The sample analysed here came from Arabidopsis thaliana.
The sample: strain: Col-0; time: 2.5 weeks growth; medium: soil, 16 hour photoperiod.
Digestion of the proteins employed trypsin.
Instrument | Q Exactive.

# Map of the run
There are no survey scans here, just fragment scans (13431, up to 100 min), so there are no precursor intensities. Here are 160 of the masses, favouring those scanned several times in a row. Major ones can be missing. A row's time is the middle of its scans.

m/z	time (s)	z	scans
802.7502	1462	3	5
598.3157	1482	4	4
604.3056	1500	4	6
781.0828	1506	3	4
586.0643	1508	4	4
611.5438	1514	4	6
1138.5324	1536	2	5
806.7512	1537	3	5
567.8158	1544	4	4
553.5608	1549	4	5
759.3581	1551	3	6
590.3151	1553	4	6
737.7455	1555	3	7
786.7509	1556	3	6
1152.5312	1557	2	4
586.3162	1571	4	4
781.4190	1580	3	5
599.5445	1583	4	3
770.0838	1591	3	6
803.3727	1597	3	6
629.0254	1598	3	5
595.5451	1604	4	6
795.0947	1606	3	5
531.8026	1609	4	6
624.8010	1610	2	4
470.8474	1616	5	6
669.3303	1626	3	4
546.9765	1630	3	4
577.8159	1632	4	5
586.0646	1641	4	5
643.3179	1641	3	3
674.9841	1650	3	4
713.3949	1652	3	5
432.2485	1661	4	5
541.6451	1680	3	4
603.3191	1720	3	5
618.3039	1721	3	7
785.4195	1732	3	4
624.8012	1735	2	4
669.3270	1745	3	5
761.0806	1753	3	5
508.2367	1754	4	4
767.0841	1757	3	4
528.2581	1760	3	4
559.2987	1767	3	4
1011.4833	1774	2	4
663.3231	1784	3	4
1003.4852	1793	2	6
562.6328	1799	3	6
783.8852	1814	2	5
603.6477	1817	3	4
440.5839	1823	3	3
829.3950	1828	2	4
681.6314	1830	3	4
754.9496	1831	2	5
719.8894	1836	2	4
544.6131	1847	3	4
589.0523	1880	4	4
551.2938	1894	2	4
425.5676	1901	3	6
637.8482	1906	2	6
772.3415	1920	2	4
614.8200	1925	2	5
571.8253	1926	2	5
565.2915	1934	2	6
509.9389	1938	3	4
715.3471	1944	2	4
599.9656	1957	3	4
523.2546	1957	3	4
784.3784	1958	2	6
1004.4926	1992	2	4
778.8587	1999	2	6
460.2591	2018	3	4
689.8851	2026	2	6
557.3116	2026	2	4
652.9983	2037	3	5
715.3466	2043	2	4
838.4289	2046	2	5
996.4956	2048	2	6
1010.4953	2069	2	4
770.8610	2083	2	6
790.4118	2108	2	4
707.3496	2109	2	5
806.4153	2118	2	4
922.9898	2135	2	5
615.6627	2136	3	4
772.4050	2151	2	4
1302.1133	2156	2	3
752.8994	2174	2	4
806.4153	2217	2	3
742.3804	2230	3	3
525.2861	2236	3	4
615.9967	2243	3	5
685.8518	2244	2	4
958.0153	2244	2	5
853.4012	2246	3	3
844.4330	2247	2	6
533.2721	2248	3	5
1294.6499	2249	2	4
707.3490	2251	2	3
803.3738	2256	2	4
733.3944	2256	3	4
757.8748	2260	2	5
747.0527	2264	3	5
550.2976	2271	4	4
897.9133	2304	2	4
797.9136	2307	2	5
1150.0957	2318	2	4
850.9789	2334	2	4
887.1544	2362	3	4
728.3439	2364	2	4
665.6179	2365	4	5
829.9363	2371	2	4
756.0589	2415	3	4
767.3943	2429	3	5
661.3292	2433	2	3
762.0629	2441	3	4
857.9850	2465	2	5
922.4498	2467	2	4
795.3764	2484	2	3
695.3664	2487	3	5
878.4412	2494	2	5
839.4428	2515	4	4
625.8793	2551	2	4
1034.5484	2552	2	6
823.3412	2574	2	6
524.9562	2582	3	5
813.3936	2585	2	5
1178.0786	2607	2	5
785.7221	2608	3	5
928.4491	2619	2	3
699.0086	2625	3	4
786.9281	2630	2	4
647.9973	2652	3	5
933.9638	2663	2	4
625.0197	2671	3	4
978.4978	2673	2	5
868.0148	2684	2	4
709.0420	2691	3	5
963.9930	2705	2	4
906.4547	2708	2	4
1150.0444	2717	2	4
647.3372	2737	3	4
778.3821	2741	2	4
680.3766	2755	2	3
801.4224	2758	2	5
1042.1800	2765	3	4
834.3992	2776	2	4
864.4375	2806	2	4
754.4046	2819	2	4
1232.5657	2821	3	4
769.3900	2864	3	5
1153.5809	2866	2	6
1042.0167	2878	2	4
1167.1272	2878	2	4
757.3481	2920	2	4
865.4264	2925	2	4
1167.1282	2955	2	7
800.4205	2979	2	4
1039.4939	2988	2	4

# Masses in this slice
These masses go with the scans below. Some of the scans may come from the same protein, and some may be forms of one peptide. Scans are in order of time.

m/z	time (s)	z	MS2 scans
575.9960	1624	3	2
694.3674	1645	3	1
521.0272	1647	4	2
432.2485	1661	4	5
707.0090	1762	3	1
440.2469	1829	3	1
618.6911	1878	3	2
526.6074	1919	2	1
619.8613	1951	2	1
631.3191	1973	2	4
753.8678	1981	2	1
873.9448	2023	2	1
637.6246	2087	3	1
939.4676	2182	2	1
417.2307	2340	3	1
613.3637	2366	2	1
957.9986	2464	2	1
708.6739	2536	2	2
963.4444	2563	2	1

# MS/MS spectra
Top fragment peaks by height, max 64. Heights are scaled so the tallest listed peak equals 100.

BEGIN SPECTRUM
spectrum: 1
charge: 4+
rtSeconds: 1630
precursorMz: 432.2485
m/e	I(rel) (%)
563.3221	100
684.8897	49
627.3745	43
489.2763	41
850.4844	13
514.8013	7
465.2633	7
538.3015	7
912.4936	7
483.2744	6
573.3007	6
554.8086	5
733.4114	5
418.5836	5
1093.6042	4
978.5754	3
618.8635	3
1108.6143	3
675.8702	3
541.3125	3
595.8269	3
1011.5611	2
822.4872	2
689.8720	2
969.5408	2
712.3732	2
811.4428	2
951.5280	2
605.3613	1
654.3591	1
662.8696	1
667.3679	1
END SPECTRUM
Annotated peaks: 418.58 y11+++ | 465.26 y8++ | 489.28 y13+++ | 514.80 y9++ | 538.30 y14+++ | 554.81 y10-NH3++ | 563.32 y10++ | 573.30 y5+ | 618.86 y11-NH3++ | 627.37 y11++ | 675.87 y12-H2O++ | 684.89 y12++ | 712.37 y6-NH3+ | 733.41 y13++ | 811.44 y7-NH3+ | 912.49 y8-NH3+ | 1011.56 y9-NH3+ | 1108.61 y10-NH3+
Proposed sequence: IFPDKPVTVRPAETR
ID confidence: high
Protein: Large ribosomal subunit protein uL16c (rpl16, P56793)

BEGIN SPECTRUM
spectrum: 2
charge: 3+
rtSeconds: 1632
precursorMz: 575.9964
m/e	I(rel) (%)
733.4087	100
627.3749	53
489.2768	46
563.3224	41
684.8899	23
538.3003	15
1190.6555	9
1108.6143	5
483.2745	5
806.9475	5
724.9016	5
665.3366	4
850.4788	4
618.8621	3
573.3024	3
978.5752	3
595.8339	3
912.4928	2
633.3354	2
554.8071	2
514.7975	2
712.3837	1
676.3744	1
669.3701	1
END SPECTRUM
Same neutral mass as scan 1, in a different charge state and at about the same time. Shared peaks include that scan's y5+, y9++, y10++, y11++, y12++, y13++, y13+++ and y14+++.
Annotated peaks: 489.28 y13+++ | 514.80 y9++ | 538.30 y14+++ | 554.81 y10-NH3++ | 563.32 y10++ | 573.30 y5+ | 618.86 y11-NH3++ | 627.37 y11++ | 676.37 y12-NH3++ | 684.89 y12++ | 712.38 y6-NH3+ | 724.90 y13-NH3++ | 733.41 y13++ | 806.95 y14++ | 912.49 y8-NH3+ | 1108.61 y10-NH3+
Proposed sequence: IFPDKPVTVRPAETR
ID confidence: high
Protein: Large ribosomal subunit protein uL16c (rpl16, P56793)

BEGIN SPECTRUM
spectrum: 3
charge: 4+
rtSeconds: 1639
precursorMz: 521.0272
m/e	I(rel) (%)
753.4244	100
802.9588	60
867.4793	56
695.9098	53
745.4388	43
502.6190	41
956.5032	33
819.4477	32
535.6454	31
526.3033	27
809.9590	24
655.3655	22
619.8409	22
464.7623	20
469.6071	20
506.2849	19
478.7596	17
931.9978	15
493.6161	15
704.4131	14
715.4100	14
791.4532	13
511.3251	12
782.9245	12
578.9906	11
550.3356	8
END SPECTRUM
Annotated peaks: 478.76 b8++ | 502.62 b14+++ | 535.65 b15+++ | 619.84 b11++ | 753.42 b14++ | 791.45 a7+ | 802.96 b15++ | 819.45 b7+ | 867.48 b16++ | 932.00 b17++ | 956.50 b8+
Proposed sequence: DHRPISLHGPKPVAVEEAE
ID confidence: fairly high
Protein: NADH dehydrogenase [ubiquinone] 1 beta subcomplex subunit 10-A (At1g49140, Q9M9B4)

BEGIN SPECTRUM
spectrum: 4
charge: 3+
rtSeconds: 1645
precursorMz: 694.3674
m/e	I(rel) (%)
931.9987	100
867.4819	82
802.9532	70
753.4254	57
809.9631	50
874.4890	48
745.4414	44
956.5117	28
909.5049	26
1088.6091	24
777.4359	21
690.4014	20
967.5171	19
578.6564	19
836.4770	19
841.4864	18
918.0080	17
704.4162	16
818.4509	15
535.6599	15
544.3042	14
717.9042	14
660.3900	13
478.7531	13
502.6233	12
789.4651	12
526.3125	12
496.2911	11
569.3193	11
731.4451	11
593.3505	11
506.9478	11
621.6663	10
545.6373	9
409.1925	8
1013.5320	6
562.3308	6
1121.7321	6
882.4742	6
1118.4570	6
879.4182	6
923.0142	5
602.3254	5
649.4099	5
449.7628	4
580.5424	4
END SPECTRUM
Same neutral mass as scan 3, at another charge and at about the same time. Recurring here: scan 3's b8+, b8++, b14++, b15++, b16++ and b17++.
Annotated peaks: 409.19 b3+ | 478.75 b8++ | 717.90 b13++ | 753.43 b14++ | 802.95 b15++ | 867.48 b16++ | 932.00 b17++ | 956.51 b8+ | 967.52 b18++ | 1013.53 b9+
Proposed sequence: DHRPISLHGPKPVAVEEAE
ID confidence: high
Protein: NADH dehydrogenase [ubiquinone] 1 beta subcomplex subunit 10-A (At1g49140, Q9M9B4)

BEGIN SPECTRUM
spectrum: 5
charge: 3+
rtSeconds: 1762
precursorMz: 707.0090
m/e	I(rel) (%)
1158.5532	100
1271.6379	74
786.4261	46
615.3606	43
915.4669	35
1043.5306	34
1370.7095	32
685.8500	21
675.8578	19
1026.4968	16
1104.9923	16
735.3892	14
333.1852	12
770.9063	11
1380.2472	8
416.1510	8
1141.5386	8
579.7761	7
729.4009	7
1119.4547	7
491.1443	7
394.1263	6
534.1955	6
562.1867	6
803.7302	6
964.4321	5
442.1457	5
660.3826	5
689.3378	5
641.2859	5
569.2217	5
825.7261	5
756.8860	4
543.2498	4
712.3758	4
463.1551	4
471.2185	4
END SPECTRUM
Annotated peaks: 333.19 y3+ | 394.13 b3+ | 491.14 b4-NH3+ | 562.19 b5-NH3+ | 579.78 y10++ | 615.36 y5+ | 685.85 y12++ | 712.38 y6-NH3+ | 729.40 y6+ | 735.39 y13++ | 770.91 y14++ | 786.43 y7+ | 915.47 y8+ | 964.43 b18-NH3++ | 1026.50 y9-NH3+ | 1043.53 y9+ | 1141.54 y10-NH3+ | 1158.55 y10+ | 1271.64 y11+ | 1370.71 y12+
Proposed sequence: YDDNAAVVIDQEGNPK(+57.02)GTR
ID confidence: medium
Protein: Large ribosomal subunit protein uL14c (rpl14, P56792), if the peptide is right

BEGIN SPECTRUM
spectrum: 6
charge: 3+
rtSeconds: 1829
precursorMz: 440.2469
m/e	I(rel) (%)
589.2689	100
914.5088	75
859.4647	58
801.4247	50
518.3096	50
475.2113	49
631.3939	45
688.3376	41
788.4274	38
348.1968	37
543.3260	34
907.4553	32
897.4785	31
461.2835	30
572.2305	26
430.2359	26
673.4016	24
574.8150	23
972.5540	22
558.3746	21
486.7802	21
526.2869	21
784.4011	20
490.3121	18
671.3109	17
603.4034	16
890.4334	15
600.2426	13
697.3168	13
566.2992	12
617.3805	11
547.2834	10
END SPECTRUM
Annotated peaks: 490.31 a5+ | 518.31 b5+ | 526.29 y9++ | 566.30 y10-NH3++ | 574.82 y10++ | 589.27 y5+ | 603.40 a6+ | 631.39 b6+ | 671.31 y6-NH3+ | 688.34 y6+ | 784.40 y7-NH3+ | 801.42 y7+ | 897.48 y8-NH3+ | 914.51 y8+
Proposed sequence: GLPHLIVNGDQR
ID confidence: high
Protein: Photosystem I reaction center subunit III, chloroplastic (PSAF, Q9SHE8)

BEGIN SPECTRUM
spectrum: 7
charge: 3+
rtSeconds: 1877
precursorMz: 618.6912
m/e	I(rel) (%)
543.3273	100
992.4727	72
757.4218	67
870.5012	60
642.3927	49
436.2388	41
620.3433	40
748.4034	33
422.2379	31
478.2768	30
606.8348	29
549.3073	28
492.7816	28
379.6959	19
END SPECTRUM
Annotated peaks: 379.70 b6++ | 436.24 b7++ | 492.78 b8++ | 543.33 y5+ | 606.83 b10++ | 642.39 y6+ | 757.42 y7+ | 870.50 y8+
Proposed sequence: KPAM(+15.99)K(+57.02)EIIIDVPLASR
ID confidence: very low
Close rivals: K(+57.02)PAM(+15.99)KEIIIDVPLASR, very low; (+57.02)-KPAM(+15.99)KEIIIDVPLASR, very low
Protein: Photosystem I reaction center subunit III, chloroplastic (PSAF, Q9SHE8), if the peptide is right

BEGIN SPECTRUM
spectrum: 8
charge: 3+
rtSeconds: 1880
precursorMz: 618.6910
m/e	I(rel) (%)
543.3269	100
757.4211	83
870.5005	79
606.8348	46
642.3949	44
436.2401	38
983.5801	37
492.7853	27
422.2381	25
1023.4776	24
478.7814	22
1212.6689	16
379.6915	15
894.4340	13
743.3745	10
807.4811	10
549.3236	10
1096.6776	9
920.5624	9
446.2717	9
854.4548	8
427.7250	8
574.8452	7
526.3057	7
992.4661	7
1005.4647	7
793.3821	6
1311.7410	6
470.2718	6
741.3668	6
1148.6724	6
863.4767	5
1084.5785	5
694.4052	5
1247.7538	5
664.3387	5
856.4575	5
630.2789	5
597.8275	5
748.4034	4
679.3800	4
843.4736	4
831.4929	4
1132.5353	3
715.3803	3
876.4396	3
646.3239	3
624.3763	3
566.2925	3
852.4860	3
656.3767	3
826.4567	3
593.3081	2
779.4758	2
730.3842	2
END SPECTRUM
Annotated peaks: 379.69 b6++ | 427.73 b7-NH3++ | 436.24 b7++ | 446.27 y4+ | 492.79 b8++ | 526.31 y5-NH3+ | 543.33 y5+ | 549.32 b9++ | 597.83 b10-H2O++ | 606.83 b10++ | 624.38 y6-H2O+ | 642.39 y6+ | 656.38 b11++ | 741.37 b6-NH3+ | 743.37 int. PAM(+15.99)K(+57.02)EI | 757.42 y7+ | 852.49 y8-H2O+ | 854.45 b7-NH3+ | 863.48 y15++ | 870.50 y8+ | 920.56 b8-CH4SO+ | 983.58 y9+ | 1096.68 y10+ | 1148.67 b10-CH4SO+ | 1212.67 b10+ | 1311.74 b11+
Proposed sequence: KPAM(+15.99)K(+57.02)EIIIDVPLASR
ID confidence: very low
Close rivals: KPAM(+15.99)KE(+57.02)IIIDVPLASR, very low
Protein: Photosystem I reaction center subunit III, chloroplastic (PSAF, Q9SHE8), if the peptide is right

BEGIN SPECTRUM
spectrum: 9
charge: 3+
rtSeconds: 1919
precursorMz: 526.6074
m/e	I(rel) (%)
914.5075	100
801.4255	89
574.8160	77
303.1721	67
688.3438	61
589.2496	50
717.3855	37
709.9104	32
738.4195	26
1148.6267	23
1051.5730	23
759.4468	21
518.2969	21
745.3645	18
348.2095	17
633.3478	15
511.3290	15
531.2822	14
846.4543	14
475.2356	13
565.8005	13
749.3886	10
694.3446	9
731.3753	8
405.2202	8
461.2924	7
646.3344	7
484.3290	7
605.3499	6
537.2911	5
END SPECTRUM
Against scan 6, the neutral mass is about 259.08 Da heavier. The peaks in common include scan 6's y6+, y7+, y8+ and y10++.
Annotated peaks: 461.29 int. LPHL | 475.24 y4+ | 574.82 y10++ | 688.34 y6+ | 717.39 y13++ | 801.43 y7+ | 914.51 y8+ | 1051.57 y9+ | 1148.63 y10+
Proposed sequence: GSDGLPHLIVNGDQR
ID confidence: high
Protein: Photosystem I reaction center subunit III, chloroplastic (PSAF, Q9SHE8)

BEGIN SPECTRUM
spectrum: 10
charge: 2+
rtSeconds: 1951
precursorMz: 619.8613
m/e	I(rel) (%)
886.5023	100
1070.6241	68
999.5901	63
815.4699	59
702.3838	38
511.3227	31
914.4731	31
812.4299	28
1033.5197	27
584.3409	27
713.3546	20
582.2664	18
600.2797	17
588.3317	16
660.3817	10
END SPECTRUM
Annotated peaks: 584.34 y11++ | 588.33 y5+ | 702.38 y6+ | 815.47 y7+ | 886.50 y8+ | 999.59 y9+ | 1070.62 y10+
Proposed sequence: APALALNAQIEK
ID confidence: high
Protein: Photosystem I reaction center subunit III, chloroplastic (PSAF, Q9SHE8)

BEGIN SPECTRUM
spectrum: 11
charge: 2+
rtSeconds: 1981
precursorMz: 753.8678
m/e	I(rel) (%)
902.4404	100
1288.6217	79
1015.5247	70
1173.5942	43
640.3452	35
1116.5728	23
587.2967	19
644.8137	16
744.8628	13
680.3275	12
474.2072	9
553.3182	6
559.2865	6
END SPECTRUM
Annotated peaks: 587.30 y10++ | 640.35 y5+ | 644.81 y11++ | 680.33 y12++ | 744.86 p-H2O++ | 902.44 y7+ | 1015.52 y8+ | 1116.57 y9+ | 1173.59 y10+ | 1288.62 y11+
Proposed sequence: FADGTLFDSSYKR
ID confidence: high
Protein: Photosynthetic NDH subunit of lumenal location 4, chloroplastic (PNSL4, Q9SCY3)

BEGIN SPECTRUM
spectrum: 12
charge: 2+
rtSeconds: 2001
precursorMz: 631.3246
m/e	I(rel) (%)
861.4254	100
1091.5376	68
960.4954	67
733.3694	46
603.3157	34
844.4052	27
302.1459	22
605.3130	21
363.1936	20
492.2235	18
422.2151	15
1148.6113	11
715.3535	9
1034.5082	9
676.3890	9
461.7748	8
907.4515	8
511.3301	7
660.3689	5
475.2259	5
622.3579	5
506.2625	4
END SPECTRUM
Annotated peaks: 422.22 y7-H2O++ | 492.22 y4+ | 605.31 y5+ | 715.35 y6-H2O+ | 733.37 y6+ | 844.41 y7-NH3+ | 861.43 y7+ | 960.50 y8+ | 1091.54 y9+
Proposed sequence: AVMVQQIEGMR
ID confidence: high
Protein: Photosynthetic NDH subunit of subcomplex B 4, chloroplastic (PNSB4, Q8RXS1)

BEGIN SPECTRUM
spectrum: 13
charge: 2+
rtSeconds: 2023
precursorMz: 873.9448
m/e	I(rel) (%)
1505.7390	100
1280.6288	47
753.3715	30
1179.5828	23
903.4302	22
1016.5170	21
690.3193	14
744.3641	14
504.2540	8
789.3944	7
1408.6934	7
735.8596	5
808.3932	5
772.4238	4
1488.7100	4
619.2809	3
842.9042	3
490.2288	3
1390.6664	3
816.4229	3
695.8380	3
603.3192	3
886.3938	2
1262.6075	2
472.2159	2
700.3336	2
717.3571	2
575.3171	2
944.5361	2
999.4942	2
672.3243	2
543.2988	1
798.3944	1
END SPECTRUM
Annotated peaks: 490.23 int. PQTY | 504.25 y5+ | 603.32 int. PQTYL | 619.28 y6+ | 690.32 y7+ | 695.84 y13-H2O++ | 717.36 int. PQTYLN | 744.36 y14-H2O++ | 753.37 y14++ | 789.39 y8+ | 808.39 y15-H2O++ | 903.43 y9+ | 999.49 y10-NH3+ | 1016.52 y10+ | 1179.58 y11+ | 1262.61 y12-H2O+ | 1280.63 y12+ | 1390.67 y13-H2O+ | 1408.69 y13+ | 1488.71 y14-NH3+ | 1505.74 y14+
Proposed sequence: IQPQTYLNVADNSGAR
ID confidence: high
Protein: Large ribosomal subunit protein uL14c (rpl14, P56792)

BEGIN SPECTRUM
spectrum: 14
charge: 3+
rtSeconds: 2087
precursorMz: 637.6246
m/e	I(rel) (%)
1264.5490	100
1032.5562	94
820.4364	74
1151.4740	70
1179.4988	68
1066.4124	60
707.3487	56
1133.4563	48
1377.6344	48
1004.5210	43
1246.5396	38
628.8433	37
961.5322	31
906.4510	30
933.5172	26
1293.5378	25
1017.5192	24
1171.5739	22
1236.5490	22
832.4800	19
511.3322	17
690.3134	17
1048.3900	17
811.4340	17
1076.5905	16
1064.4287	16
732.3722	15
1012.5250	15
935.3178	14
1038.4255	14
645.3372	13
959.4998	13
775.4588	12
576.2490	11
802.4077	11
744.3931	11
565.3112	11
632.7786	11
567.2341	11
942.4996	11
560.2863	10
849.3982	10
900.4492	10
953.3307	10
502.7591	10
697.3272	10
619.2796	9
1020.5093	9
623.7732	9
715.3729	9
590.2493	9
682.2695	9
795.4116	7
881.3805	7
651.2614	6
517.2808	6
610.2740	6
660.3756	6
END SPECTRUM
Annotated peaks: none made
Proposed sequence: unidentified

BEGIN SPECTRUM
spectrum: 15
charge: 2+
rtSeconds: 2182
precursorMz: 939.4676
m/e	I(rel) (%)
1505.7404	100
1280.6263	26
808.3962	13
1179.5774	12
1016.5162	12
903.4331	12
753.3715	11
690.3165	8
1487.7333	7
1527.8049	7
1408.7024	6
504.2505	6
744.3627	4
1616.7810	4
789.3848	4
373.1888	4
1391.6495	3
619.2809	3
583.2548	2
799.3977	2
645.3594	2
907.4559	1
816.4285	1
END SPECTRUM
Relative to scan 13, this peptide measures about 131.05 Da heavier. Shared peaks include scan 13's y8+, y9+, y10+, y11+, y12+, y13+, y14+ and y14++.
Annotated peaks: 373.19 b3+ | 504.25 y5+ | 619.28 y6+ | 690.32 y7+ | 744.36 y14-H2O++ | 753.37 y14++ | 789.38 y8+ | 808.40 y15-H2O++ | 903.43 y9+ | 1016.52 y10+ | 1179.58 y11+ | 1280.63 y12+ | 1391.65 y13-NH3+ | 1408.70 y13+ | 1487.73 y14-H2O+ | 1505.74 y14+ | 1616.78 y15-NH3+
Proposed sequence: MIQPQTYLNVADNSGAR
ID confidence: high
Protein: Large ribosomal subunit protein uL14c (rpl14, P56792)

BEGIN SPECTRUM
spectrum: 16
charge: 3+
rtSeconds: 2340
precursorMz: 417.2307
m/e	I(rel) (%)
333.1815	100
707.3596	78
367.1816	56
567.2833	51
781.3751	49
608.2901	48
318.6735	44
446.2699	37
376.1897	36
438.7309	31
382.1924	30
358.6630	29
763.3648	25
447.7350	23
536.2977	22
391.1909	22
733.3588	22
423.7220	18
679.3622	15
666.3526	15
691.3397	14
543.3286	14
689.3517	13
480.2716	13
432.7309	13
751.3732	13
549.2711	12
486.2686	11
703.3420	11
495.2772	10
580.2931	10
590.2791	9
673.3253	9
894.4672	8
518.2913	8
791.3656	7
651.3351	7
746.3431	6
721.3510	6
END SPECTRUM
Annotated peaks: 333.18 y3+ | 382.19 y7-H2O++ | 391.19 y7++ | 438.73 y8-H2O++ | 446.27 y4+ | 447.74 y8++ | 495.28 y9-H2O++ | 543.33 y5+ | 580.29 a5+ | 590.28 b5-H2O+ | 608.29 b5+ | 679.36 a6+ | 689.35 b6-H2O+ | 707.36 b6+ | 763.36 y7-H2O+ | 781.38 y7+ | 894.47 y8+
Proposed sequence: EIIIDVPLASR, carrying an aluminium ion in place of three protons (+23.958 Da) at an undetermined site
ID confidence: fairly high
Protein: Photosystem I reaction center subunit III, chloroplastic (PSAF, Q9SHE8)

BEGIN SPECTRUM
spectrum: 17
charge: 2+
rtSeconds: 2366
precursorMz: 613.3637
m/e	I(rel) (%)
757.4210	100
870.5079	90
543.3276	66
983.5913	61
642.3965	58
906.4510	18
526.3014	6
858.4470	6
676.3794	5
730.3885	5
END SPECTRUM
Against scan 16, this peptide measures about 23.96 Da lighter. The peaks in common include scan 16's y5+. Moved by the same mass: scan 16's y7+ to 757.42, y8+ to 870.51.
Annotated peaks: 526.30 y5-NH3+ | 543.33 y5+ | 642.40 y6+ | 757.42 y7+ | 870.51 y8+ | 983.59 y9+
Proposed sequence: EIIIDVPLASR
ID confidence: high
Protein: Photosystem I reaction center subunit III, chloroplastic (PSAF, Q9SHE8)

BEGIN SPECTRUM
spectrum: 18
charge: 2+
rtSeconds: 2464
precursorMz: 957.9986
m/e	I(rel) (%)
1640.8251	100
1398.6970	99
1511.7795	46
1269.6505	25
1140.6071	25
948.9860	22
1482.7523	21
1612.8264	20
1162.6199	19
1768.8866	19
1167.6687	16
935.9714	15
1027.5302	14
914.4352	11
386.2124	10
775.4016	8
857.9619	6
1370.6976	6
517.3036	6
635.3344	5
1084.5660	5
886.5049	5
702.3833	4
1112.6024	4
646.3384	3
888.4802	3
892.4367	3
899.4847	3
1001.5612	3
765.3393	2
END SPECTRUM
Annotated peaks: 386.21 y3-H2O+ | 517.30 y4+ | 635.33 b10++ | 646.34 y5+ | 775.40 y6+ | 857.96 y13++ | 888.48 y7+ | 914.44 b7+ | 948.99 p-H2O++ | 1001.56 y8+ | 1027.53 b8+ | 1112.60 y9-H2O+ | 1140.61 b9+ | 1269.65 b10+ | 1370.70 a11+ | 1398.70 b11+ | 1511.78 b12+ | 1612.83 a13+ | 1640.83 b13+ | 1768.89 b14+
Proposed sequence: AELWREELIEEIEQK
ID confidence: high
Protein: Photosynthetic NDH subunit of subcomplex B 4, chloroplastic (PNSB4, Q8RXS1)

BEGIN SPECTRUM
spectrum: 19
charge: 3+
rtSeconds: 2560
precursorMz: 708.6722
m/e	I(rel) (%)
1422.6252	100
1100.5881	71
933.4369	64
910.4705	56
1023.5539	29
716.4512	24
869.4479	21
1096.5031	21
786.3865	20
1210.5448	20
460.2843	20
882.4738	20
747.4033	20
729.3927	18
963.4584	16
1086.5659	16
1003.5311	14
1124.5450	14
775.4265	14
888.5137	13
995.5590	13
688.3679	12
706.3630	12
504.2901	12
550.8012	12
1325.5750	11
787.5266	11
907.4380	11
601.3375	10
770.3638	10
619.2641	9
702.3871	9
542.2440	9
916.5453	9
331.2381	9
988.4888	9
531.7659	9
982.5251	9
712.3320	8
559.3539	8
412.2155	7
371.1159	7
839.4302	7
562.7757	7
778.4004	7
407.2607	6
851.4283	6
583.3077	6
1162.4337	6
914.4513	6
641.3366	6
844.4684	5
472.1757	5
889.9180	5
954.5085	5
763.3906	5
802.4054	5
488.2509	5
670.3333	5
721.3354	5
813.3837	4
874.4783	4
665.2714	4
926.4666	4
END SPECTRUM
Annotated peaks: none made
Proposed sequence: no confident match

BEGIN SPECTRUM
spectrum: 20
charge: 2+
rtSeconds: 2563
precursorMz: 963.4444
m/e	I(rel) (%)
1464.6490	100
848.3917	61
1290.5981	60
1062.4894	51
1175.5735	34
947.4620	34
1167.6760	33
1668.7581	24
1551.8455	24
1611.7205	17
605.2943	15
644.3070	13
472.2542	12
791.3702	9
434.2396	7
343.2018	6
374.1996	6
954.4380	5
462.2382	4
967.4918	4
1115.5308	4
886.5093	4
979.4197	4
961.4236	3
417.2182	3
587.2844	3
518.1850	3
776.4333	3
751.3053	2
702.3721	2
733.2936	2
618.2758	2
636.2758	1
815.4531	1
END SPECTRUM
Annotated peaks: 434.24 a5+ | 462.24 b5+ | 472.25 y4+ | 587.28 y5+ | 618.28 b6-H2O+ | 636.28 b6+ | 644.31 y6+ | 733.29 b7-H2O+ | 751.31 b7+ | 791.37 y7+ | 848.39 y8+ | 947.46 y9+ | 954.44 p-H2O++ | 961.42 b9-H2O+ | 979.42 b9+ | 1062.49 y10+ | 1175.57 y11+ | 1290.60 y12+ | 1464.65 y13+ | 1611.72 y14+ | 1668.76 y15+
Proposed sequence: SGLGFC(+71.04)DLDVGFGDEAPR
ID confidence: fairly high
Protein: Photosynthetic NDH subunit of lumenal location 4, chloroplastic (PNSL4, Q9SCY3)

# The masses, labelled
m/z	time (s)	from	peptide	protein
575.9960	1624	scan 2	IFPDKPVTVRPAETR	rpl16
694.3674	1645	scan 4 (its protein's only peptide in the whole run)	DHRPISLHGPKPVAVEEAE	At1g49140 (rests on one peptide)
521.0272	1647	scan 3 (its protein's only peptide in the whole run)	DHRPISLHGPKPVAVEEAE	At1g49140 (rests on one peptide)
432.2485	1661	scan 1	IFPDKPVTVRPAETR	rpl16
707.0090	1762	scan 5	YDDNAAVVIDQEGNPK(+57.02)GTR (uncertain)	rpl14, if the peptide is right
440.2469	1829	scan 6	GLPHLIVNGDQR	PSAF
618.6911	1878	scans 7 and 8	KPAM(+15.99)K(+57.02)EIIIDVPLASR (only a guess)	PSAF, if the peptide is right
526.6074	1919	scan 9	GSDGLPHLIVNGDQR	PSAF
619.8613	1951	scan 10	APALALNAQIEK	PSAF
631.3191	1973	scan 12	AVMVQQIEGMR	PNSB4
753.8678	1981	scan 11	FADGTLFDSSYKR	PNSL4
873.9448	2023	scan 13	IQPQTYLNVADNSGAR	rpl14
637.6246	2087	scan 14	unknown	-
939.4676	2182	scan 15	MIQPQTYLNVADNSGAR	rpl14
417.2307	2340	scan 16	EIIIDVPLASR with an aluminium ion in place of three protons (+23.958 Da); the site is not settled	PSAF
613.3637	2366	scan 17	EIIIDVPLASR	PSAF
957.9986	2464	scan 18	AELWREELIEEIEQK	PNSB4
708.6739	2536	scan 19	unknown	-
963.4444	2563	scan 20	SGLGFC(+71.04)DLDVGFGDEAPR	PNSL4

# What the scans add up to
- Scans 6, 9, 10, 16 and 17: 4 peptides of Photosystem I reaction center subunit III, chloroplastic (PSAF, Q9SHE8). These scans cover residues 104-115, 131-145 and 185-195 of its 221 residues. Scans 7 and 8 may belong here too.
- Scans 11 and 20: 2 peptides of Photosynthetic NDH subunit of lumenal location 4, chloroplastic (PNSL4, Q9SCY3). These scans cover residues 94-111 and 123-135 of its 217 residues.
- Scans 12 and 18: 2 peptides of Photosynthetic NDH subunit of subcomplex B 4, chloroplastic (PNSB4, Q8RXS1). These scans cover residues 66-76 and 148-162 of its 175 residues.
- Scans 13 and 15: 2 peptides of Large ribosomal subunit protein uL14c (rpl14, P56792). These scans cover residues 1-17 of its 122 residues. Scan 5 may belong here too.